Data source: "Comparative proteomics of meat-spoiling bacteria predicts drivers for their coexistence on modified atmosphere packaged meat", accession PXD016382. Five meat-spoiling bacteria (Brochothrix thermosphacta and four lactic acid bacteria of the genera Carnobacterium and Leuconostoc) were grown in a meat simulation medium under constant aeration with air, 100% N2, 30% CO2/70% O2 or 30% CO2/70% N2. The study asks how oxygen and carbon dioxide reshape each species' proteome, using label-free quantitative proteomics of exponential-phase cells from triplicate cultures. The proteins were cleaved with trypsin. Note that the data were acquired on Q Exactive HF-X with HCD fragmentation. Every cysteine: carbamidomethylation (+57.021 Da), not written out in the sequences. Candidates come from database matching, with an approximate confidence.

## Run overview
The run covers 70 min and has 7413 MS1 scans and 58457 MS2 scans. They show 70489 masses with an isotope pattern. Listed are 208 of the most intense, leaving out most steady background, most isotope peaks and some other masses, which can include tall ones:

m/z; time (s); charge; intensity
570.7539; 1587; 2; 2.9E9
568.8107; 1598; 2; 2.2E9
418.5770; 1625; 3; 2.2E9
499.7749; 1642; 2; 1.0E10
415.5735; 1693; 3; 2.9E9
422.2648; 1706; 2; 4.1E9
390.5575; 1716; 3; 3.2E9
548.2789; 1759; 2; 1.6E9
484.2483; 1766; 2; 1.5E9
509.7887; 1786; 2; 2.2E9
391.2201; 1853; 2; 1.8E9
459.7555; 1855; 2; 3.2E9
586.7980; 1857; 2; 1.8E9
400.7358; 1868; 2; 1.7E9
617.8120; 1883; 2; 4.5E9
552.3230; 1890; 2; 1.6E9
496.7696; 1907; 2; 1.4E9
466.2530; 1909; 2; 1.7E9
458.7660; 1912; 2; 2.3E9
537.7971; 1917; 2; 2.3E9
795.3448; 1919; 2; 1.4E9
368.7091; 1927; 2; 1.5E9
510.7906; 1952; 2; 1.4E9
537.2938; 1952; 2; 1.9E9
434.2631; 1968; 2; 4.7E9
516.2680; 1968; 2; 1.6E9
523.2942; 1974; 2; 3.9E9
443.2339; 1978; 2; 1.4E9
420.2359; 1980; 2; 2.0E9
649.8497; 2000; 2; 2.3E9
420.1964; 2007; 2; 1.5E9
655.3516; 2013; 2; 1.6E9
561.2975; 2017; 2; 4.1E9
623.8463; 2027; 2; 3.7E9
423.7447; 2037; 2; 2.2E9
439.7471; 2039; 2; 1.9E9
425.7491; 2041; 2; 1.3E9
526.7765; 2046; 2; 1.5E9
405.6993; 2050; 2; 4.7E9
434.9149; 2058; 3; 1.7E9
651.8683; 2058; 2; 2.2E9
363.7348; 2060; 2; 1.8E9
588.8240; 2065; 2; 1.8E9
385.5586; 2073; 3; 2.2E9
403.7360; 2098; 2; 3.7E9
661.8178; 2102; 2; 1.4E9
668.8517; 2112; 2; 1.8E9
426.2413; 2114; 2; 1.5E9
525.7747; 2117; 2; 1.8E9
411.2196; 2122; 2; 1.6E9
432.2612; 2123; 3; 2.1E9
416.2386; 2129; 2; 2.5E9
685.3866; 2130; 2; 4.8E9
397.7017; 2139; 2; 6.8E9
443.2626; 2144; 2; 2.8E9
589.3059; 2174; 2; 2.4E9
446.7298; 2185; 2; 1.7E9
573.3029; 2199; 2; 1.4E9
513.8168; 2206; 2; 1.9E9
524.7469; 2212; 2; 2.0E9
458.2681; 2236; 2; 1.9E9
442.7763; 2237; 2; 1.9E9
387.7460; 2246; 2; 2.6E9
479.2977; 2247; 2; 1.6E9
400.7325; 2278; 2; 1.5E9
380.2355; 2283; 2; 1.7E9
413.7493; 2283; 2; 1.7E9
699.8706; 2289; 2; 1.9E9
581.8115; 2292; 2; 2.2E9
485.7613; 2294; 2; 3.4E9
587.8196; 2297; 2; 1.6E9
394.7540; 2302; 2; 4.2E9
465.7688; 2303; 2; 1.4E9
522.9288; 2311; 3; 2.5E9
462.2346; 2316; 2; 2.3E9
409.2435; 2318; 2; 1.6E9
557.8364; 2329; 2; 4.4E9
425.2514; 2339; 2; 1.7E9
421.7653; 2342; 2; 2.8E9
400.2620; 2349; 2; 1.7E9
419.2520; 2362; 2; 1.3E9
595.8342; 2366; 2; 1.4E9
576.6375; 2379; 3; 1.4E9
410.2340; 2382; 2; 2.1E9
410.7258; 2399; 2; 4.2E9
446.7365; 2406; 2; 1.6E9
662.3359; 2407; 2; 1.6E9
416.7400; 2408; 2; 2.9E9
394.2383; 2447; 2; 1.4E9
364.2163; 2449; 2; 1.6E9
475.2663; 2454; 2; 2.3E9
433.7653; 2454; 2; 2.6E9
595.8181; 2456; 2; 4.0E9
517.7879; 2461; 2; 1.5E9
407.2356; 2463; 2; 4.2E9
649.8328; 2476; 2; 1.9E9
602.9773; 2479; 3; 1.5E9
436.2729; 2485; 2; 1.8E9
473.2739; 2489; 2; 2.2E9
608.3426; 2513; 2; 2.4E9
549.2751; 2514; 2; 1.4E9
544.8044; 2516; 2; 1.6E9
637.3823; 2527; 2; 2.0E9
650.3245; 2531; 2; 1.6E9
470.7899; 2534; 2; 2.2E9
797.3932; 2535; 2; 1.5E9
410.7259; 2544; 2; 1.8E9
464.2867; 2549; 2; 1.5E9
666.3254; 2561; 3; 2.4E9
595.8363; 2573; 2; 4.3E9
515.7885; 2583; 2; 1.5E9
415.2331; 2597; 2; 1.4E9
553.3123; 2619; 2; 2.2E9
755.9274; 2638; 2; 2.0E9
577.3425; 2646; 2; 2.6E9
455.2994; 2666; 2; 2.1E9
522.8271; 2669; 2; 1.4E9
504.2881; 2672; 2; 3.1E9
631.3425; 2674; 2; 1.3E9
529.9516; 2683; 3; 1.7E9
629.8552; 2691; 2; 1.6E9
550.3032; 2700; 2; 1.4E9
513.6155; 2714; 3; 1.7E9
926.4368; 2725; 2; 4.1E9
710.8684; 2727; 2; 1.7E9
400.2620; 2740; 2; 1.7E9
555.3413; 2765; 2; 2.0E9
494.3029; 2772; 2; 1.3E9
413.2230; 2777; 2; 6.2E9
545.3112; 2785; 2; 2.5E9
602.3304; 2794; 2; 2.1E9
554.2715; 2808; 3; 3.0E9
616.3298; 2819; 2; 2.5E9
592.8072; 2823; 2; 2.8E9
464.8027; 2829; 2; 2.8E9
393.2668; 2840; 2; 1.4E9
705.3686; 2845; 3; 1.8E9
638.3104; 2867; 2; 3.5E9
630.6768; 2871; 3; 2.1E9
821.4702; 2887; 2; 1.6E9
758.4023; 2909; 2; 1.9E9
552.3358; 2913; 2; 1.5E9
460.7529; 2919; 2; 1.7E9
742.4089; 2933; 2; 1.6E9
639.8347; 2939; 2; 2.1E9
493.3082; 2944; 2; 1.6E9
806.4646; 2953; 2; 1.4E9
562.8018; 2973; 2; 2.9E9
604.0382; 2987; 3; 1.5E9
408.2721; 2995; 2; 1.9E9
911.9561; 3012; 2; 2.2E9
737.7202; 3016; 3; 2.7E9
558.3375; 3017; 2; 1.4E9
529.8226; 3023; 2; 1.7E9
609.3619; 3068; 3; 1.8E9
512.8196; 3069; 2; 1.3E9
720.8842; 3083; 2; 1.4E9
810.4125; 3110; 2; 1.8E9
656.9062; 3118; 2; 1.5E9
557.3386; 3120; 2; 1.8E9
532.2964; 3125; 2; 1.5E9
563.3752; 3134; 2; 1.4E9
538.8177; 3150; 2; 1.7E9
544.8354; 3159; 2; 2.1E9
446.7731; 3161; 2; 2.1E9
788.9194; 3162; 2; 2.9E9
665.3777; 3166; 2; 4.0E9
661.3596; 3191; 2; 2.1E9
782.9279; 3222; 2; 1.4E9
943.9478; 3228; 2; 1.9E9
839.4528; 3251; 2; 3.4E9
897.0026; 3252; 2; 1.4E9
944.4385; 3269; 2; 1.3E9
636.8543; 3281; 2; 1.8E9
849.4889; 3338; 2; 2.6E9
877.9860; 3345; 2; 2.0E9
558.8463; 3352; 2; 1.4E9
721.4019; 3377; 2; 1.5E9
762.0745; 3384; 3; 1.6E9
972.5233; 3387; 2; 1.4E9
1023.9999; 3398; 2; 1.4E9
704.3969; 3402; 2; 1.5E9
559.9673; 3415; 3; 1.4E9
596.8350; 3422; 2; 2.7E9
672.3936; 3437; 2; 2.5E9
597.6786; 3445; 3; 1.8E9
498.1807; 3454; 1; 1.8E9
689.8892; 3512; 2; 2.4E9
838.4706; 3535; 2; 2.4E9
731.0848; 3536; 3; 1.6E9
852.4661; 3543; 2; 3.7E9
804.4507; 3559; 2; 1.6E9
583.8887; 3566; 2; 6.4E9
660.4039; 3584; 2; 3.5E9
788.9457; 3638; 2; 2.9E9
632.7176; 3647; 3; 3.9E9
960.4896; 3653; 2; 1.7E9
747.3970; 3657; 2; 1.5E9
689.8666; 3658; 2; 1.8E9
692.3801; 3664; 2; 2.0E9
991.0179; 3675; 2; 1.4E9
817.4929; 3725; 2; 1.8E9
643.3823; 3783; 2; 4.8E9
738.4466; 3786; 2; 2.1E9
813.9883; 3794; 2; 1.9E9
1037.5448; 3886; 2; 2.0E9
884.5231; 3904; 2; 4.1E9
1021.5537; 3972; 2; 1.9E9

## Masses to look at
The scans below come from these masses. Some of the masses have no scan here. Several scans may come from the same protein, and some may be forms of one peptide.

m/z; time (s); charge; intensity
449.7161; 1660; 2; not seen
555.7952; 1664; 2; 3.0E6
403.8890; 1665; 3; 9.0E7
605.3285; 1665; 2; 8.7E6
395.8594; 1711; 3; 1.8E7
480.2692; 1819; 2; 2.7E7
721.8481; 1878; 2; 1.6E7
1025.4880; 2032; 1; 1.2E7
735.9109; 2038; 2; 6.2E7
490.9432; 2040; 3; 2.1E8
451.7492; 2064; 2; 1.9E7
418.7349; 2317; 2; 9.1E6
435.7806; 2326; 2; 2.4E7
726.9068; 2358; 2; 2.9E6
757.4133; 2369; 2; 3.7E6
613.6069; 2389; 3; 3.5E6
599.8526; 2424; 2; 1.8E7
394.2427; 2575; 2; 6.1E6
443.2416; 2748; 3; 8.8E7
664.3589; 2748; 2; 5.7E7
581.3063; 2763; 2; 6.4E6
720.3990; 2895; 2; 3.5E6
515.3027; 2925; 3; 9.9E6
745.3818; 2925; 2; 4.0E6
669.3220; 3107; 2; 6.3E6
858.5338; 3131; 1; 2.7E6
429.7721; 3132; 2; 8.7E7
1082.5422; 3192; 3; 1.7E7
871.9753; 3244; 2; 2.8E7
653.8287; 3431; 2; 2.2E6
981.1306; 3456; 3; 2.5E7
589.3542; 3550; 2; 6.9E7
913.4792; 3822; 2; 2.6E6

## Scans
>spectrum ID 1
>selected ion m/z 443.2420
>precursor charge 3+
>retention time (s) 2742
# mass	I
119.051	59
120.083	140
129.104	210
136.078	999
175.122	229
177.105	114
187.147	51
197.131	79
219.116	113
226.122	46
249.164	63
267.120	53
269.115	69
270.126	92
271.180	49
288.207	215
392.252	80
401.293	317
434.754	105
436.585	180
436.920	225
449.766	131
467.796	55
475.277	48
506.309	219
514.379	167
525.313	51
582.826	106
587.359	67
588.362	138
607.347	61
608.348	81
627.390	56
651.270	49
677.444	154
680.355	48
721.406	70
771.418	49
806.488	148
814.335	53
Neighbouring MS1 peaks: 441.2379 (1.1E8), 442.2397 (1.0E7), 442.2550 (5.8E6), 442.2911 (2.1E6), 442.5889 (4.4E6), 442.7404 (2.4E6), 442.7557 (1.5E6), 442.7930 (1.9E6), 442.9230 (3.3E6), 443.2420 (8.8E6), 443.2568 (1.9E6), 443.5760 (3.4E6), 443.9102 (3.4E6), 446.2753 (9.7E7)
Ion assignments:
175.12,y1
288.21,y2
401.29,y3
514.38,y4
677.44,y5
806.49,y6
467.80,y7 2+
525.31,y8 2+
582.83,y9 2+
651.27,b5
814.34,b6
271.18,y2-NH3
136.08,immonium Y
Candidates, best first: {"YDDKEYLILR": "99%"}
Source protein: Co-chaperonin GroES (groES, A0A2X0S2Z3)

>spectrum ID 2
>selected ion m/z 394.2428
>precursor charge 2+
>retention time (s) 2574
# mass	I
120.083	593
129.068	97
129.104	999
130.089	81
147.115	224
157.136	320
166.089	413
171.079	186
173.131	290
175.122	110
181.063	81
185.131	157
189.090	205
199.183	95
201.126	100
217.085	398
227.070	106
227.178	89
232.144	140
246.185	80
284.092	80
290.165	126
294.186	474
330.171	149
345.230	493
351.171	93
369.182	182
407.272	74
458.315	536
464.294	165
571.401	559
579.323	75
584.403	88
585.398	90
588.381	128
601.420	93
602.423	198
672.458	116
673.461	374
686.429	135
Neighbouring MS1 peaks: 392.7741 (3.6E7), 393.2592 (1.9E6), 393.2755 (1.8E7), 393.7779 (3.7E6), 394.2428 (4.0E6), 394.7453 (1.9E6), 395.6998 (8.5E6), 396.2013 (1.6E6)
Ion assignments:
175.12,y1
232.14,y2
345.23,y3
458.32,y4
571.40,y5
686.43,y6
217.09,b2
330.17,b3
189.09,a2
Candidates, best first: {"TDLLIGR": "99%"}
Source protein: LacI family transcriptional regulator (CNY62_02915, A0A1D2LHB6)

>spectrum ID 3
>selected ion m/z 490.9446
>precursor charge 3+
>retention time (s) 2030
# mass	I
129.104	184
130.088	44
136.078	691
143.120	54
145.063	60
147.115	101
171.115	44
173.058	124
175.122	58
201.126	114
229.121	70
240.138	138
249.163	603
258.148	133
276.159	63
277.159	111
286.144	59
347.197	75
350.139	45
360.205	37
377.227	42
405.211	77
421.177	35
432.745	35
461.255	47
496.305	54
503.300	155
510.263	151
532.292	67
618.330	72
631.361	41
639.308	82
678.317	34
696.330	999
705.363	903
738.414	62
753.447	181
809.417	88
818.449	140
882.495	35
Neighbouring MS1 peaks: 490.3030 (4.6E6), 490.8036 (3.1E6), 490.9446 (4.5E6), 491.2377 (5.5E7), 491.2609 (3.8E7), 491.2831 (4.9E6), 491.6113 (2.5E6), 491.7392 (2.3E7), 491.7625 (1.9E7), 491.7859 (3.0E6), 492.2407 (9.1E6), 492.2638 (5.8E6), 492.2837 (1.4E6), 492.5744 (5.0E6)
Ion assignments:
175.12,y1
360.21,y4
461.26,y5
532.29,y6
631.36,y7
258.15,b2
286.14,b5 2+
240.14,b2-H2O
Candidates, best first: {"EKPSEGIVVATGAGR": "90%"}
Source protein: Co-chaperonin GroES (groES, A0A2X0S2Z3)
Further peaks fit a co-eluting peptide: DGLGEYAEK (2+, m/z 491.24): y1 147.12, b2 173.06, y2 276.16, y3 347.20, y4 510.26, y5 639.31, y6 696.33, y7 809.42

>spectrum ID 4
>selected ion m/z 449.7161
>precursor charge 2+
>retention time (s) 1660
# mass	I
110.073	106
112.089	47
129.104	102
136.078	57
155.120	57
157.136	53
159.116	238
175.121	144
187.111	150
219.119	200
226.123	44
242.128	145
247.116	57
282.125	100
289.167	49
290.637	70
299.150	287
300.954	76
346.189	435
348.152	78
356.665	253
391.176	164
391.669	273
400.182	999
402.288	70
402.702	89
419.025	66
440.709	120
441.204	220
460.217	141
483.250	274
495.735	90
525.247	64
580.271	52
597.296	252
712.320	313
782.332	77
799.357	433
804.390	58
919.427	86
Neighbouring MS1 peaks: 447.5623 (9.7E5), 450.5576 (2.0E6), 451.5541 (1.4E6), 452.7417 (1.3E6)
Ion assignments:
175.12,y1
289.17,y2
346.19,y3
483.25,y4
242.13,y4 2+
597.30,y5
299.15,y5 2+
712.32,y6
356.67,y6 2+
799.36,y7
400.18,y7 2+
187.11,b2
580.27,y5-NH3
290.64,y5-NH3 2+
348.15,y6-NH3 2+
782.33,y7-NH3
391.18,y7-H2O 2+
391.67,y7-NH3 2+
159.12,a2
440.71,parent-H2O 2+
441.20,parent-NH3 2+
110.07,immonium H
112.09,immonium R-NH3
Candidates, best first: {"VSDNHGNR": "99%"}
Source protein: Phosphoesterase (ysnB, A0A1D2KT03)

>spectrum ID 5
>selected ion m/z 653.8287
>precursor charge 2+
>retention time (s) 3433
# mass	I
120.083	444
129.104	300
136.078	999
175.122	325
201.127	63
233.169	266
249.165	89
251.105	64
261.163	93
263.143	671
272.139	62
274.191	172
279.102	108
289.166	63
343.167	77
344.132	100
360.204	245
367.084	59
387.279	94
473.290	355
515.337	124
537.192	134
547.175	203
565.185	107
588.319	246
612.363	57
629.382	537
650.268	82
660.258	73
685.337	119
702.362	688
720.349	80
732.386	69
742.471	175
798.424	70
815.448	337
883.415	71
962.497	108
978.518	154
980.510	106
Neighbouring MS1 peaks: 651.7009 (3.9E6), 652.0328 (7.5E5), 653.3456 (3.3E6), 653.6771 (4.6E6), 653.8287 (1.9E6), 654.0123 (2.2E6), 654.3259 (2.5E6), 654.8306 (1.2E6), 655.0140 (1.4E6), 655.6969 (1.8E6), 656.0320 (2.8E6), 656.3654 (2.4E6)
Ion assignments: no ion series assigned
Candidates, best first: no confident match

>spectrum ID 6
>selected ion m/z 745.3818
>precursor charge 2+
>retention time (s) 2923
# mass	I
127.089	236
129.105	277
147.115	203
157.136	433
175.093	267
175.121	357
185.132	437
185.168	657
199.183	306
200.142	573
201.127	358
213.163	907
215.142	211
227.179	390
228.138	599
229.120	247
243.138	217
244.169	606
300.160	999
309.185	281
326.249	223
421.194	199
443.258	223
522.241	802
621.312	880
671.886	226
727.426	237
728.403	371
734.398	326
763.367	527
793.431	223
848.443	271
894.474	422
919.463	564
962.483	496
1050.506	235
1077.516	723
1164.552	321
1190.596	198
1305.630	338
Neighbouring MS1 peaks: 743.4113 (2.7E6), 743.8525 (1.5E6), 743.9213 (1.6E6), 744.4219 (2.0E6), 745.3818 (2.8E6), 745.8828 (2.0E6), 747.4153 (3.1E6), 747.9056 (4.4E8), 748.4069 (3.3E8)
Ion assignments:
175.12,y1
421.19,y3
522.24,y4
621.31,y5
734.40,y6
848.44,y7
962.48,y8
1077.52,y9
1190.60,y10
1305.63,y11
185.13,b2
300.16,b3
157.14,a2
Candidates, best first: {"LADLDNNIVTMDR": "99%"}
Source protein: LacI family transcriptional regulator (CNY62_02915, A0A1D2LHB6)
Further peaks fit a co-eluting peptide: IVINMGVGDATSNAK (2+, m/z 745.40): y1 147.12, b2 213.16, b3 326.25, b7 727.43, y8 763.37, y10 919.46, y11 1050.51, y12 1164.55

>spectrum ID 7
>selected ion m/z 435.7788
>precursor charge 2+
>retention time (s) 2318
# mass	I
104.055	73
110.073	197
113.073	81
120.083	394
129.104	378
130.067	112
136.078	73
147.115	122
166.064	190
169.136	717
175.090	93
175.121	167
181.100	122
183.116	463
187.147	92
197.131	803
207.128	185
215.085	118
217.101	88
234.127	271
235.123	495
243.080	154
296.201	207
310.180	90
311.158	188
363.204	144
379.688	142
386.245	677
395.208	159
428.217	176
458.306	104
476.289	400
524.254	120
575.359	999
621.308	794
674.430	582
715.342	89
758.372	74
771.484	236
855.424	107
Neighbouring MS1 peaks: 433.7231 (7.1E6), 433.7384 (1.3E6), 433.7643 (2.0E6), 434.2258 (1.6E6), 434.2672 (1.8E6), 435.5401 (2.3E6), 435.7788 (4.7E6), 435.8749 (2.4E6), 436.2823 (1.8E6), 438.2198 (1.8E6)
Ion assignments:
175.12,y1
363.20,y3
476.29,y4
575.36,y5
674.43,y6
771.48,y7
386.25,y7 2+
197.13,b2
296.20,b3
169.14,a2
Candidates, best first: {"VPVVLTSR": "99%"}
Source protein: Phosphotransacetylase (BTBSAS_100103, A0A291BVQ7)
Further peaks fit a co-eluting peptide: NFGMPHPEGYR (3+, m/z 435.54): y3 395.21, y4 524.25, y5 621.31, y6 758.37, y7 855.42

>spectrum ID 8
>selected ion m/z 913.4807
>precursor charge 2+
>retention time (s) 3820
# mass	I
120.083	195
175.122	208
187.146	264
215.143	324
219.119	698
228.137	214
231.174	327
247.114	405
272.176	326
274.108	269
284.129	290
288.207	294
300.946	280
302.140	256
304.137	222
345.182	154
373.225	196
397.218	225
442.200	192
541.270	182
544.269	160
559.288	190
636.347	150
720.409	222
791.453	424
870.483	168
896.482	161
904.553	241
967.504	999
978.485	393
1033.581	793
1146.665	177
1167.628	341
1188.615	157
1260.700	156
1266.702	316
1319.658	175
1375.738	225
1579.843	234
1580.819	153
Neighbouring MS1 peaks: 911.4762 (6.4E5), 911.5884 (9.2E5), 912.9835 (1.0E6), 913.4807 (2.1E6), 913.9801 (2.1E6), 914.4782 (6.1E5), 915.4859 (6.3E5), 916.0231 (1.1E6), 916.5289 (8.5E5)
Ion assignments:
175.12,y1
272.18,y2
373.23,y3
720.41,y6
791.45,y7
1033.58,y9
1146.67,y10
1260.70,y11
1375.74,y12
1579.84,y14
247.11,b2
304.14,b3
219.12,a2
120.08,immonium F
Candidates, best first: {"M[+15.9949]VGFDNIEIASFLTPR": "90%"}
Source protein: LacI family transcriptional regulator (CNY62_02915, A0A1D2LHB6)
Further peaks fit a co-eluting peptide: GTDVSVVSIPSFNLFDK (2+, m/z 912.98): b3 274.11, y5 636.35, y8 967.50, y10 1167.63

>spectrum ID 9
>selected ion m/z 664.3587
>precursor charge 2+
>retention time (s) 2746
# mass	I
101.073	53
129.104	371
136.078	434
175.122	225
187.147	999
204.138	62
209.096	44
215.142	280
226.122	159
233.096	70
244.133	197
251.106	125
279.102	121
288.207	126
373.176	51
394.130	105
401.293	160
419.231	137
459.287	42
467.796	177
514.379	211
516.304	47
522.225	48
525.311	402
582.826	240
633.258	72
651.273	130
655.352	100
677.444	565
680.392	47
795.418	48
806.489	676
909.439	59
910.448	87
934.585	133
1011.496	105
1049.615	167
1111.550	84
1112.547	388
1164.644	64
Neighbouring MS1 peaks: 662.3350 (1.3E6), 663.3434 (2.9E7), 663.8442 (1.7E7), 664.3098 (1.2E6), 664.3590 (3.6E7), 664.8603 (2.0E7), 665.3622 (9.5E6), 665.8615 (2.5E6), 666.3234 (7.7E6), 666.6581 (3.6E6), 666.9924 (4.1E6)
The same neutral mass as scan 1, at another charge and at about the same time. The peaks in common include that scan's y2, y3, y4, y5, y6, y7 2+, y8 2+ and y9 2+.
Ion assignments:
175.12,y1
288.21,y2
401.29,y3
514.38,y4
677.44,y5
806.49,y6
934.59,y7
467.80,y7 2+
1049.62,y8
525.31,y8 2+
1164.64,y9
582.83,y9 2+
279.10,b2
394.13,b3
522.23,b4
651.27,b5
459.29,y7-NH3 2+
516.30,y8-H2O 2+
633.26,b5-H2O
251.11,a2
655.35,parent-H2O 2+
244.13,internal DK
373.18,internal DKE
136.08,immonium Y
Candidates, best first: {"YDDKEYLILR": "99%"}
Source protein: Co-chaperonin GroES (groES, A0A2X0S2Z3)

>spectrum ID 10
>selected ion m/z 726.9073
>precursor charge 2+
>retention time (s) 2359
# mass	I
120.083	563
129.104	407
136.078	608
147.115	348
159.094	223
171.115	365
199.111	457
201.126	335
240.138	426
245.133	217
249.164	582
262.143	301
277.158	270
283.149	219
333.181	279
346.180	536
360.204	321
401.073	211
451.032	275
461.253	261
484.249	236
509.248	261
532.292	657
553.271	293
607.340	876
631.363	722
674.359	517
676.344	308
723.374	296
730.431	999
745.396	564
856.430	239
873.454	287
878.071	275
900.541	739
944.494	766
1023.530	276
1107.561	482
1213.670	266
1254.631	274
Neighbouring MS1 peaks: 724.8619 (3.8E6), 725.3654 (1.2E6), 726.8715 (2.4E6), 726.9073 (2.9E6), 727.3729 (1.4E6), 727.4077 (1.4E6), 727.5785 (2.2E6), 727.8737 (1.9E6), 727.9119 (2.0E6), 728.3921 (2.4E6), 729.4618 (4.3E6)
Relative to scan 3, the neutral mass is about 18.01 Da lighter. Recurring here: scan 3's y4, y5, y6 and y7. Moved by the same mass: that scan's b2 to 240.14.
Ion assignments:
360.20,y4
461.25,y5
532.29,y6
631.36,y7
730.43,y8
900.54,y10
1213.67,y13
607.34,y13 2+
240.14,b2
553.27,b5
723.37,b7
484.25,internal PSEGI
Candidates, best first: {"[-18.0106]-EKPSEGIVVATGAGR": "55%"}
Source protein: Co-chaperonin GroES (groES, A0A2X0S2Z3), if the peptide is right

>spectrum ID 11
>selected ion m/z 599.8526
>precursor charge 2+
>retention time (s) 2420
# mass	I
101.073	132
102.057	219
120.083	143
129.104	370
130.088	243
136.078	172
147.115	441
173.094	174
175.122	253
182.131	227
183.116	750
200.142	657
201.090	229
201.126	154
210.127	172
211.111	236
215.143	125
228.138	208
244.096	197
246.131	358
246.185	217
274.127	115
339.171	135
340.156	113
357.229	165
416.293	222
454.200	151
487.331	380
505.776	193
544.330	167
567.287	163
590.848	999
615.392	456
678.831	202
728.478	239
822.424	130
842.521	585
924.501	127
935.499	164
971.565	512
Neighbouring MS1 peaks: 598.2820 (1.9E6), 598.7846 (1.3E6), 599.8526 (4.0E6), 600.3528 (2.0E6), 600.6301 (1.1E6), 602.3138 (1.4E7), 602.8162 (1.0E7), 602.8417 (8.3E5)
Ion assignments:
147.12,y1
246.19,y2
416.29,y4
487.33,y5
615.39,y6
728.48,y7
842.52,y8
971.57,y9
228.14,b2
129.10,y1-H2O
130.09,y1-NH3
210.13,b2-H2O
211.11,b2-NH3
339.17,b3-H2O
340.16,b3-NH3
454.20,b4-NH3
567.29,b5-NH3
822.42,b8-H2O
101.07,a1
200.14,a2
590.85,parent-H2O 2+
244.10,internal EN
102.06,immonium E
Candidates, best first: {"QVENIQAGLVK": "99%"}
Source protein: Zinc ABC transporter substrate-binding protein (CNY62_05500, A0A1D2LNC8)

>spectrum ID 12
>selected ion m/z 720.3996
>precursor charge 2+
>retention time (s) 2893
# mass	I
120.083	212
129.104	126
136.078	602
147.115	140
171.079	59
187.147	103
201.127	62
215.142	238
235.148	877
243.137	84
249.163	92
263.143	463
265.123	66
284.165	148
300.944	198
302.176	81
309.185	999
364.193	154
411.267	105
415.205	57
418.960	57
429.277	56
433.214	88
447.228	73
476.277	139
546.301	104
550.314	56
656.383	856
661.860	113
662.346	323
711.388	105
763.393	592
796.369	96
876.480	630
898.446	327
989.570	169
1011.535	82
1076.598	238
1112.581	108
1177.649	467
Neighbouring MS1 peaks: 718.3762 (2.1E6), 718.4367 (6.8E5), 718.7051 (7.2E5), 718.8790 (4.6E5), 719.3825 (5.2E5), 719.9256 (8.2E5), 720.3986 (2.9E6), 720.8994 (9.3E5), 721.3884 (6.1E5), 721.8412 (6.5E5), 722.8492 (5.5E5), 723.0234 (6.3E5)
Ion assignments:
147.12,y1
476.28,y4
662.35,y6
763.39,y7
876.48,y8
989.57,y9
1076.60,y10
1177.65,y11
263.14,b2
364.19,b3
129.10,y1-H2O
661.86,y12-H2O 2+
433.21,b4-H2O
546.30,b5-H2O
235.15,a2
711.39,parent-H2O 2+
187.15,internal IT-CO
201.13,internal SL
215.14,internal IT
243.14,internal LE
265.12,internal YT
284.17,internal TSL-H2O
302.18,internal TSL
136.08,immonium Y
Candidates, best first: {"VYTSLITGESLEK": "99%"}
Source protein: LacI family transcriptional regulator (CNY62_02915, A0A1D2LHB6)

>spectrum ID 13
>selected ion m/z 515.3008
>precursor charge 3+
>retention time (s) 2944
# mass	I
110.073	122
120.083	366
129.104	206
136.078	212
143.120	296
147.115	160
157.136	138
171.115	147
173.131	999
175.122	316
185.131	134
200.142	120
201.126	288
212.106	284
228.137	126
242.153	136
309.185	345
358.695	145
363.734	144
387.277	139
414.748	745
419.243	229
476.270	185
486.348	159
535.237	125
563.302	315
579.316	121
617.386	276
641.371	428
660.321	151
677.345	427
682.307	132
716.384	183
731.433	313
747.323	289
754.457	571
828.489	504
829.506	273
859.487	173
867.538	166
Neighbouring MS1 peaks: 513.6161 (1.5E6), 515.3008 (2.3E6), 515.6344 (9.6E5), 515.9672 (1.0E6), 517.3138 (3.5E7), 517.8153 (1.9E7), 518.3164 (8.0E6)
Ion assignments:
175.12,y1
419.24,y3
476.27,y4
563.30,y5
677.35,y6
641.37,b5
754.46,b6
867.54,b7
660.32,y6-NH3
120.08,immonium F
Candidates, best first: {"LLREEILNSGPFR": "99%"}
Source protein: MerR family transcriptional regulator (CNY62_12175, A0A291C0R1)

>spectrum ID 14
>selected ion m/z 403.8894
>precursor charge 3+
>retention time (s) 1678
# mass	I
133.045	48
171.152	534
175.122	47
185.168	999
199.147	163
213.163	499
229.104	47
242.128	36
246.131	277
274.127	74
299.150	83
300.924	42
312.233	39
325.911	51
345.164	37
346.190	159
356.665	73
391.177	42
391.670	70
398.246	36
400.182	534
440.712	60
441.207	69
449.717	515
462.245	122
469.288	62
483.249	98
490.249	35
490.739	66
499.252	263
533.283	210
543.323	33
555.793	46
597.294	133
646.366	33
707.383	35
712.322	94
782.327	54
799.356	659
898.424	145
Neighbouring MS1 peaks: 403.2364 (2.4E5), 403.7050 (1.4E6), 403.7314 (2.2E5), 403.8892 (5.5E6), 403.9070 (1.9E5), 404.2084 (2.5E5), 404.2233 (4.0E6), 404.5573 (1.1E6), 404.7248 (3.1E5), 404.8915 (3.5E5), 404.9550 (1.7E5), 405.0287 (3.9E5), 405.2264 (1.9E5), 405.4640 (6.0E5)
Relative to scan 4, this peptide measures about 311.23 Da heavier. The peaks in common include scan 4's y4, y4 2+, y5, y5 2+, y6, y6 2+, y7 and y7 2+.
Ion assignments:
175.12,y1
346.19,y3
483.25,y4
242.13,y4 2+
597.29,y5
299.15,y5 2+
712.32,y6
356.67,y6 2+
799.36,y7
400.18,y7 2+
898.42,y8
449.72,y8 2+
499.25,y9 2+
555.79,y10 2+
213.16,b2
312.23,b3
782.33,y7-NH3
391.18,y7-H2O 2+
391.67,y7-NH3 2+
440.71,y8-H2O 2+
441.21,y8-NH3 2+
490.25,y9-H2O 2+
490.74,y9-NH3 2+
185.17,a2
171.15,internal VV-CO
199.15,internal VV
Candidates, best first: {"VLVVSDNHGNR": "99%"}
Source protein: Phosphoesterase (ysnB, A0A1D2KT03)

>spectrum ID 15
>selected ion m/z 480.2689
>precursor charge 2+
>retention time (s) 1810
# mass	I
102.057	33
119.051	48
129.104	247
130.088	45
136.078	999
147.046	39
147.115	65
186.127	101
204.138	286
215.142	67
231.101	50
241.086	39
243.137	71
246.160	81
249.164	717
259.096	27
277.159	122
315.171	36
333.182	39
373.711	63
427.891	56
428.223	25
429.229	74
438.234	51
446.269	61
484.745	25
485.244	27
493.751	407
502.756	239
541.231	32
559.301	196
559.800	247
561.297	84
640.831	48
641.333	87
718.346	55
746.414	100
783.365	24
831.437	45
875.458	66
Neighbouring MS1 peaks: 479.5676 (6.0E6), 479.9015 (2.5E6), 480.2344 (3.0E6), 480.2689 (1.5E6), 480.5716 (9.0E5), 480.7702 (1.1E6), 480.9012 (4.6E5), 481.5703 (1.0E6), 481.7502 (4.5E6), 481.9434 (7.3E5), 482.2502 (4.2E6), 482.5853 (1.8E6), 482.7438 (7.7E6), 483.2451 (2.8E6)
Ion assignments:
246.16,y2
718.35,y6
831.44,y7
Candidates, best first: {"KLDELDAR": "90%"}
Source protein: Zinc ABC transporter substrate-binding protein (CNY62_05500, A0A1D2LNC8)

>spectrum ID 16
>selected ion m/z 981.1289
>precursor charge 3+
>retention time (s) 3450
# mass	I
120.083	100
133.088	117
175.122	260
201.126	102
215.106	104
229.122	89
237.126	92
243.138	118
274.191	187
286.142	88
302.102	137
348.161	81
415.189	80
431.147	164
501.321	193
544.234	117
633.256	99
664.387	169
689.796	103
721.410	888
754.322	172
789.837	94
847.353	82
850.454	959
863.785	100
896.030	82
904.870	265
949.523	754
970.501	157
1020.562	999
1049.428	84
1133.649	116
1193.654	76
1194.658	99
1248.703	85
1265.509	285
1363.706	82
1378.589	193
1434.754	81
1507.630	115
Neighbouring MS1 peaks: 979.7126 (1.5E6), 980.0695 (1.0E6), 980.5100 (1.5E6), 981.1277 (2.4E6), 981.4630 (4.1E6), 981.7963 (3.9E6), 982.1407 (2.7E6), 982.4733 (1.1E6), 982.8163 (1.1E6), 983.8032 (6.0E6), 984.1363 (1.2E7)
Ion assignments:
175.12,y1
274.19,y2
501.32,y4
664.39,y5
721.41,y6
850.45,y7
949.52,y8
1020.56,y9
1133.65,y10
1363.71,y12
1434.75,y13
215.11,b2
286.14,b3
1049.43,b9
1265.51,b11
633.26,b11 2+
1378.59,b12
689.80,b12 2+
1507.63,b13
754.32,b13 2+
789.84,b14 2+
847.35,b15 2+
904.87,b16 2+
201.13,internal DI-CO
229.12,internal DI
243.14,internal EL
302.10,internal ADD
415.19,internal ADDI
431.15,internal EADD
120.08,immonium F
Candidates, best first: {"VDAFFHCGDSELEADDIAVEGYNIVR": "99%"}
Source protein: Phosphoesterase (ysnB, A0A1D2KT03)

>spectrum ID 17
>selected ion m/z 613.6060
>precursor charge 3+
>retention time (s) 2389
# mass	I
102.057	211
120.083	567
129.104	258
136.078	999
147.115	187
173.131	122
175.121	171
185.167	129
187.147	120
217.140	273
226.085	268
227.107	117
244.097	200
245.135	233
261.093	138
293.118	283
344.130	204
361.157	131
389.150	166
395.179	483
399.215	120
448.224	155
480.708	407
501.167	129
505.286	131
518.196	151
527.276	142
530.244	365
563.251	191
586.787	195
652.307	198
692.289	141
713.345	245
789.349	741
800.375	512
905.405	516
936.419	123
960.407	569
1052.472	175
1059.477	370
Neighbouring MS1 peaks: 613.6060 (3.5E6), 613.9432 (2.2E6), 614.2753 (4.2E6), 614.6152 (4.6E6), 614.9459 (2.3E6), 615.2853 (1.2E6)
Ion assignments:
175.12,y1
399.22,y3
527.28,y4
713.35,y6
800.38,y7
960.41,y8
480.71,y8 2+
1059.48,y9
530.24,y9 2+
586.79,y10 2+
652.31,y11 2+
244.10,b2
789.35,y13-H2O 2+
226.09,b2-H2O
389.15,b3-H2O
518.20,b4-H2O
102.06,a1
217.14,internal MI-CO
245.14,internal MI
261.09,internal EM
293.12,internal YE
136.08,immonium Y
Candidates, best first: {"ENYEMIVCSGEQSHR": "99%"}
Source protein: LacI family transcriptional regulator (CNY62_02915, A0A1D2LHB6)
Further peaks fit a co-eluting peptide: RPGGFCTEFPEDGESR (3+, m/z 614.28): y4 448.22, y5 563.25, y6 692.29, b8 905.41, y8 936.42, b9 1052.47

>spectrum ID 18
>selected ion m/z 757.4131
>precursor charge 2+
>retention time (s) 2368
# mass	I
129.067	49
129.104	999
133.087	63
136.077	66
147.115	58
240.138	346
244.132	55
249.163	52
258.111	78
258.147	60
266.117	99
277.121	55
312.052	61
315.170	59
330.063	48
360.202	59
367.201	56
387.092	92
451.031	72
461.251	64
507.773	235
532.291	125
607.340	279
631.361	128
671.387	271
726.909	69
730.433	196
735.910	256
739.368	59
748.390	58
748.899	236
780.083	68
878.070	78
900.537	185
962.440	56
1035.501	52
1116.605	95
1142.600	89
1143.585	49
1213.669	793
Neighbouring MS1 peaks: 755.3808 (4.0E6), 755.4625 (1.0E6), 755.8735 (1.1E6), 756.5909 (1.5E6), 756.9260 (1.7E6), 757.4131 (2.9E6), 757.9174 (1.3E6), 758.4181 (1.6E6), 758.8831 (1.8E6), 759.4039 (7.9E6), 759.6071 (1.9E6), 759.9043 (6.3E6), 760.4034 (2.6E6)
Compared with scan 3, the neutral mass is about 43.00 Da heavier. The peaks in common include scan 3's y4, y5, y6 and y7.
Ion assignments:
360.20,y4
461.25,y5
532.29,y6
631.36,y7
730.43,y8
900.54,y10
1116.61,y12
1213.67,y13
607.34,y13 2+
671.39,y14 2+
748.90,parent-NH3 2+
129.07,internal GA
Candidates, best first: {"[+43.0058]-EKPSEGIVVATGAGR": "85%"}
Source protein: Co-chaperonin GroES (groES, A0A2X0S2Z3)

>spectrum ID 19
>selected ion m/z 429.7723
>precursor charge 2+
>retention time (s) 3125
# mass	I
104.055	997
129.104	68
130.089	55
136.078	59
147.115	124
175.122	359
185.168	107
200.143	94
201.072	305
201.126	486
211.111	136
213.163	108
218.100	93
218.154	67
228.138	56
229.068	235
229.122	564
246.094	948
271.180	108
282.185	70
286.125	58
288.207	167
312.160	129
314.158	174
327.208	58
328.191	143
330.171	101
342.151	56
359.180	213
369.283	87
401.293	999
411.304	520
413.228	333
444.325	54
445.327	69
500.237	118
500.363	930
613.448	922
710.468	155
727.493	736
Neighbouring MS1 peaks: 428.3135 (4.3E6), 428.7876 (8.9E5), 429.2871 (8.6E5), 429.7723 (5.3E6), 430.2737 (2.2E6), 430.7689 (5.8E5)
Ion assignments:
175.12,y1
288.21,y2
401.29,y3
500.36,y4
613.45,y5
727.49,y6
246.09,b2
359.18,b3
271.18,y2-NH3
710.47,y6-NH3
229.07,b2-NH3
342.15,b3-NH3
218.10,a2
185.17,internal LV-CO
200.14,internal NL-CO
213.16,internal LV
228.14,internal NL
327.21,internal NLV
104.06,immonium M
Candidates, best first: {"MNLVILR": "99%"}
Source protein: Phosphoesterase (ysnB, A0A1D2KT03)

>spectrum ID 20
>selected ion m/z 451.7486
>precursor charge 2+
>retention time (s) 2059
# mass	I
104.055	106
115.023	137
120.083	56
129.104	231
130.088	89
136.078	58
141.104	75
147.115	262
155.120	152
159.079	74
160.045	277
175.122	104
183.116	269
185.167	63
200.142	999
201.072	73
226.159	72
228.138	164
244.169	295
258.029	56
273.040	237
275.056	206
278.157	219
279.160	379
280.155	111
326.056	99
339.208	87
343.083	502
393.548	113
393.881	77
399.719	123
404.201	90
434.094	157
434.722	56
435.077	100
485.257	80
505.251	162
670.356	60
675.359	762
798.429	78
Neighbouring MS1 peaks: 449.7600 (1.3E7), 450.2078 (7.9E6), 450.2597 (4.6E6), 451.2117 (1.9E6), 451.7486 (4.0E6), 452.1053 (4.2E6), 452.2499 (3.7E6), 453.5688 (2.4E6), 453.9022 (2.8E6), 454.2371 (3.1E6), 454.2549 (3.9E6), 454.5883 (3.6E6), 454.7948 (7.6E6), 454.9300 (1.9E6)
Ion assignments:
147.12,y1
244.17,y2
404.20,y3
505.25,y4
675.36,y6
228.14,b2
129.10,y1-H2O
130.09,y1-NH3
226.16,y2-H2O
200.14,a2
Candidates, best first: {"NIGITCPK": "99%"}
Source protein: Phosphotransacetylase (BTBSAS_100103, A0A291BVQ7)

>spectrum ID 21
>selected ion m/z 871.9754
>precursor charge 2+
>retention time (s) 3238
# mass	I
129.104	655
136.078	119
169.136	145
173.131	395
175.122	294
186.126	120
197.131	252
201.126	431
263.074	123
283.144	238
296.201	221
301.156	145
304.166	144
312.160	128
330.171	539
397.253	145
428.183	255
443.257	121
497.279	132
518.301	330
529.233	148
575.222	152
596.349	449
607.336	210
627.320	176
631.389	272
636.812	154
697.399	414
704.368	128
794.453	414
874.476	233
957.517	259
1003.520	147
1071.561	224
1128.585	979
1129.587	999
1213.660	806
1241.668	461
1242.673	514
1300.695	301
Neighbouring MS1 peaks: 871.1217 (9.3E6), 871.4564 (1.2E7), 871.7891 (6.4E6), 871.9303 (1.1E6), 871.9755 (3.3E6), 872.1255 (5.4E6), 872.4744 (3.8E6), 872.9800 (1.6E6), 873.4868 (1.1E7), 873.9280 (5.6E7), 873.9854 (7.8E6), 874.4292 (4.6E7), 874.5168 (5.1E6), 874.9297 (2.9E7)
Ion assignments:
704.37,y6
874.48,y8
1003.52,y9
1213.66,y11
607.34,y11 2+
1300.70,y12
201.13,b2
330.17,b3
443.26,b4
129.10,y1-H2O
312.16,b3-H2O
173.13,a2
Candidates, best first: {"TVELSPLEGLTEAQQK": "90%"}
Source protein: Zinc ABC transporter substrate-binding protein (CNY62_05500, A0A1D2LNC8)
Further peaks fit a co-eluting peptide: DGKPVVTPSQDM[+15.9949]VLGNYYLTLER (3+, m/z 871.12): y1 175.12, b3 301.16, y2 304.17, b5 497.28, y4 518.30, b6 596.35, y5 631.39, b7 697.40, b8 794.45, y7 957.52, y8 1071.56, y9 1128.59, y10 1241.67

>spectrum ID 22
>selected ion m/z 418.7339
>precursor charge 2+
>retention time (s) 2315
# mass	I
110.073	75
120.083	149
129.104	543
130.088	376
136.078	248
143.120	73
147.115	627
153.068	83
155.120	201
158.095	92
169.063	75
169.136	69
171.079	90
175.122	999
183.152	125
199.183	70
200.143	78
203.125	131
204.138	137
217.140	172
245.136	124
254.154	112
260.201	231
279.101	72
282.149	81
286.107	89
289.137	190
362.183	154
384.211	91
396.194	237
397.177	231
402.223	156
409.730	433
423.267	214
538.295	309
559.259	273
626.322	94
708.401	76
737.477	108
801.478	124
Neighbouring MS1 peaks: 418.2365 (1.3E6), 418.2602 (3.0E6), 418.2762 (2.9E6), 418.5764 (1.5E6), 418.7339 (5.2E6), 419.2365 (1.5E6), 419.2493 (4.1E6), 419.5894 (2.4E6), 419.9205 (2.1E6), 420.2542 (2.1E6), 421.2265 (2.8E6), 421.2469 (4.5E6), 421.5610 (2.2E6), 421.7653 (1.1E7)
Ion assignments:
147.12,y1
260.20,y2
423.27,y3
538.30,y4
708.40,y6
129.10,y1-H2O
130.09,y1-NH3
169.06,b2-NH3
282.15,b3-NH3
396.19,b4-H2O
397.18,b4-NH3
559.26,b5-H2O
158.10,a2
409.73,parent-H2O 2+
279.10,internal DY
136.08,immonium Y
Candidates, best first: {"QGLDYIK": "95%"}
Source protein: Zinc ABC transporter substrate-binding protein (CNY62_05500, A0A1D2LNC8)

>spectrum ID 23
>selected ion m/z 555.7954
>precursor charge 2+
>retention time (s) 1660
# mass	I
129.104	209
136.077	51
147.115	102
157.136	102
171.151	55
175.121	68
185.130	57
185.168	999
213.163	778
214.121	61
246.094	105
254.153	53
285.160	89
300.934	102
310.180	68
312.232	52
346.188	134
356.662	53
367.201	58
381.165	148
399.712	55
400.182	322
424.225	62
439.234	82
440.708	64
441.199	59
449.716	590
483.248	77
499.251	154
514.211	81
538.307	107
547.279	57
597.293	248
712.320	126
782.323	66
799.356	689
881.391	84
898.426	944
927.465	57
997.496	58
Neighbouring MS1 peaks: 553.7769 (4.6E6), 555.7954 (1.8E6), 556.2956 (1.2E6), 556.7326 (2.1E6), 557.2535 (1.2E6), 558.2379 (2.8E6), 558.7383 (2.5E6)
Compared with scan 14, the neutral mass is about 99.07 Da lighter. The two peak together, so the shorter may have broken off the longer in the ion source. Shared peaks include scan 14's y5, y6, y6 2+, y7, y7 2+, y8, y8 2+ and y9 2+. Shifted by that mass: scan 14's b3 to 213.16 (b2 here).
Ion assignments:
175.12,y1
346.19,y3
483.25,y4
597.29,y5
712.32,y6
356.66,y6 2+
799.36,y7
400.18,y7 2+
898.43,y8
449.72,y8 2+
997.50,y9
499.25,y9 2+
213.16,b2
312.23,b3
782.32,y7-NH3
881.39,y8-NH3
440.71,y8-H2O 2+
441.20,y8-NH3 2+
185.17,a2
547.28,parent-NH3 2+
Candidates, best first: {"LVVSDNHGNR": "99%"}
Source protein: Phosphoesterase (ysnB, A0A1D2KT03)

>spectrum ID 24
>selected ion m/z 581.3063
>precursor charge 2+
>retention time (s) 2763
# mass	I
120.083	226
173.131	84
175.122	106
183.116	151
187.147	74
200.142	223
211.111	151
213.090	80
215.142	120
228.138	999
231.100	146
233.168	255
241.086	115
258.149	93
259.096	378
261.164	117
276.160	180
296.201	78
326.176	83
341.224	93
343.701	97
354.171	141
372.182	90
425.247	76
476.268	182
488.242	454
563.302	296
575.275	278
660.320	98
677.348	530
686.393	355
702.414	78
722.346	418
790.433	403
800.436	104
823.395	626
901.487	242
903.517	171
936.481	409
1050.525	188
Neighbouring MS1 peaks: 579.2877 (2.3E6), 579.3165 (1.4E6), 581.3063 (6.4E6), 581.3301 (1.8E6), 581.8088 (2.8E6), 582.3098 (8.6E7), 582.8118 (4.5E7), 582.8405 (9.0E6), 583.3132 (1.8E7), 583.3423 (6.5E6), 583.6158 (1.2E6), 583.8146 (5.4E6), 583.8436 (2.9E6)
Relative to scan 13, the neutral mass is about 382.28 Da lighter. The peaks in common include that scan's y1, y4, y5 and y6. Shifted by that mass: scan 13's b5 to 259.10 (b2 here), b6 to 372.18 (b3 here).
Ion assignments:
175.12,y1
476.27,y4
563.30,y5
677.35,y6
790.43,y7
903.52,y8
259.10,b2
372.18,b3
660.32,y6-NH3
241.09,b2-H2O
354.17,b3-H2O
823.40,b8-NH3
231.10,a2
341.22,internal ILN
120.08,immonium F
Candidates, best first: {"EEILNSGPFR": "99%"}
Source protein: MerR family transcriptional regulator (CNY62_12175, A0A291C0R1)

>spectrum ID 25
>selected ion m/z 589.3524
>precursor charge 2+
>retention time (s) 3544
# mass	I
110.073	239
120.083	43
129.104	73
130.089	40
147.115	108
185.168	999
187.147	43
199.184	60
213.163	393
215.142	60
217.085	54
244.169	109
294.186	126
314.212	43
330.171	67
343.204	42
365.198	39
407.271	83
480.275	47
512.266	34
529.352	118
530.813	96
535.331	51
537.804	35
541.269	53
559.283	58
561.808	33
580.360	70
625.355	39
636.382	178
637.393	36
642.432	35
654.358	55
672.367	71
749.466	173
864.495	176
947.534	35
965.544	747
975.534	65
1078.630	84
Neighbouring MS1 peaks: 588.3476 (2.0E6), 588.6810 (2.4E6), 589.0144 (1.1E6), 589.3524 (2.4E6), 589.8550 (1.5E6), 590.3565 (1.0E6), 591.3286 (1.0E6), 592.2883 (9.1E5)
Ion assignments:
147.12,y1
294.19,y2
407.27,y3
535.33,y4
636.38,y5
749.47,y6
864.50,y7
965.54,y8
1078.63,y9
213.16,b2
314.21,b3
129.10,y1-H2O
130.09,y1-NH3
947.53,y8-H2O
530.81,y9-H2O 2+
185.17,a2
187.15,internal LT-CO
215.14,internal LT
217.09,internal TD
330.17,internal LTD
343.20,internal LTQ
120.08,immonium F
Candidates, best first: {"VLTDLTQIFK": "99%"}
Source protein: Phosphoesterase (ysnB, A0A1D2KT03)

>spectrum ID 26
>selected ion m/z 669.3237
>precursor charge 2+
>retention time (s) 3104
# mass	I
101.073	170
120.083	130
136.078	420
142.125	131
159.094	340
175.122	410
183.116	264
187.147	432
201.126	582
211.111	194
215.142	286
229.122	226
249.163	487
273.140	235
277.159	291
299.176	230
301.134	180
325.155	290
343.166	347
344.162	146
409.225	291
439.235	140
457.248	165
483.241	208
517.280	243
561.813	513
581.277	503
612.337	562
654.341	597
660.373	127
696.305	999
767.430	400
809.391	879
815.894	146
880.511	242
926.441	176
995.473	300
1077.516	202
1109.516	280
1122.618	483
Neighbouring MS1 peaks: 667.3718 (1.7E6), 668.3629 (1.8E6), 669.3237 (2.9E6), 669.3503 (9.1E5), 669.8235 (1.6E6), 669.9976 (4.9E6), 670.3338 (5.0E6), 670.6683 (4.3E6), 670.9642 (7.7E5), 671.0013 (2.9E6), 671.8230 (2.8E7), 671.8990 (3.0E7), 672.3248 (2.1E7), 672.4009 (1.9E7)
Ion assignments:
175.12,y1
409.23,y3
581.28,y5
696.31,y6
809.39,y7
995.47,y8
1109.52,y9
229.12,b2
343.17,b3
211.11,b2-H2O
325.16,b3-H2O
201.13,a2
273.14,internal NW-CO
301.13,internal NW
120.08,immonium F
159.09,immonium W
Candidates, best first: {"EVNWIDGDFSR": "90%"}
Source protein: LacI family transcriptional regulator (CNY62_02915, A0A1D2LHB6)

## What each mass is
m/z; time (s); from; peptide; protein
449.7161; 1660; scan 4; VSDNHGNR; ysnB
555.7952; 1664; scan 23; LVVSDNHGNR; ysnB
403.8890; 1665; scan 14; VLVVSDNHGNR; ysnB
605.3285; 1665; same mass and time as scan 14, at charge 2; VLVVSDNHGNR; ysnB
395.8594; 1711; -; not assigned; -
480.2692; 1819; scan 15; KLDELDAR; Zinc ABC transporter substrate-binding protein (A0A1D2LNC8)
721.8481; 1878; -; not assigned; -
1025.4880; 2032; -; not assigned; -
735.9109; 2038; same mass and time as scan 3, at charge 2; EKPSEGIVVATGAGR; groES
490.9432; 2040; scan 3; EKPSEGIVVATGAGR; groES
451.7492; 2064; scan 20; NIGITCPK; Phosphotransacetylase (A0A291BVQ7)
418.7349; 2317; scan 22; QGLDYIK; Zinc ABC transporter substrate-binding protein (A0A1D2LNC8)
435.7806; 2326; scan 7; VPVVLTSR; Phosphotransacetylase (A0A291BVQ7)
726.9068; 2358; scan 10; [-18.0106]-EKPSEGIVVATGAGR (uncertain); groES, if the peptide is right
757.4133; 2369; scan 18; [+43.0058]-EKPSEGIVVATGAGR; groES
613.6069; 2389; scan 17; ENYEMIVCSGEQSHR; LacI family transcriptional regulator (A0A1D2LHB6)
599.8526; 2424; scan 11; QVENIQAGLVK; Zinc ABC transporter substrate-binding protein (A0A1D2LNC8)
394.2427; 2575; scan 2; TDLLIGR; LacI family transcriptional regulator (A0A1D2LHB6)
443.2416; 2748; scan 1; YDDKEYLILR; groES
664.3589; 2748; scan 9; YDDKEYLILR; groES
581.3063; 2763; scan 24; EEILNSGPFR; MerR family transcriptional regulator (A0A291C0R1)
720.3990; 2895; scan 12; VYTSLITGESLEK; LacI family transcriptional regulator (A0A1D2LHB6)
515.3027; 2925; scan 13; LLREEILNSGPFR; MerR family transcriptional regulator (A0A291C0R1)
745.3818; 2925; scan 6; LADLDNNIVTMDR; LacI family transcriptional regulator (A0A1D2LHB6)
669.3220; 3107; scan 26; EVNWIDGDFSR; LacI family transcriptional regulator (A0A1D2LHB6)
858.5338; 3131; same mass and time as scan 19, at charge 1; MNLVILR; ysnB
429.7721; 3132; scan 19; MNLVILR; ysnB
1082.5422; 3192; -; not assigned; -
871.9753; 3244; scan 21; TVELSPLEGLTEAQQK; Zinc ABC transporter substrate-binding protein (A0A1D2LNC8)
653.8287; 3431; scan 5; not assigned; -
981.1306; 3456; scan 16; VDAFFHCGDSELEADDIAVEGYNIVR; ysnB
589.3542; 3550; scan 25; VLTDLTQIFK; ysnB
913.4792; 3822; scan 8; M[+15.9949]VGFDNIEIASFLTPR; LacI family transcriptional regulator (A0A1D2LHB6)

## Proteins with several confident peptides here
- Scans 1, 3, 9 and 18: 2 peptides of Co-chaperonin GroES (groES, A0A2X0S2Z3). These scans cover residues 32-46 and 76-85 of its 94 residues. Scan 10 may belong here too.
- Scans 2, 6, 8, 12, 17 and 26: 6 peptides of LacI family transcriptional regulator (CNY62_02915, A0A1D2LHB6). These scans cover residues 88-102, 127-139, 201-211, 250-256, 260-275 and 308-320 of its 322 residues.
- Scans 4, 14, 16, 19, 23 and 25: 6 peptides of Phosphoesterase (ysnB, A0A1D2KT03). These scans cover residues 3-13, 27-52, 86-92 and 159-168 of its 169 residues.
- Scans 7 and 20: 2 peptides of Phosphotransacetylase (BTBSAS_100103, A0A291BVQ7). These scans cover residues 149-156 and 255-262 of its 282 residues.
- Scans 11, 15, 21 and 22: 4 peptides of Zinc ABC transporter substrate-binding protein (CNY62_05500, A0A1D2LNC8). These scans cover residues 172-182, 201-208 and 293-315 of its 329 residues.
- Scans 13 and 24: 2 peptides of MerR family transcriptional regulator (CNY62_12175, A0A291C0R1). These scans cover residues 95-107 of its 119 residues.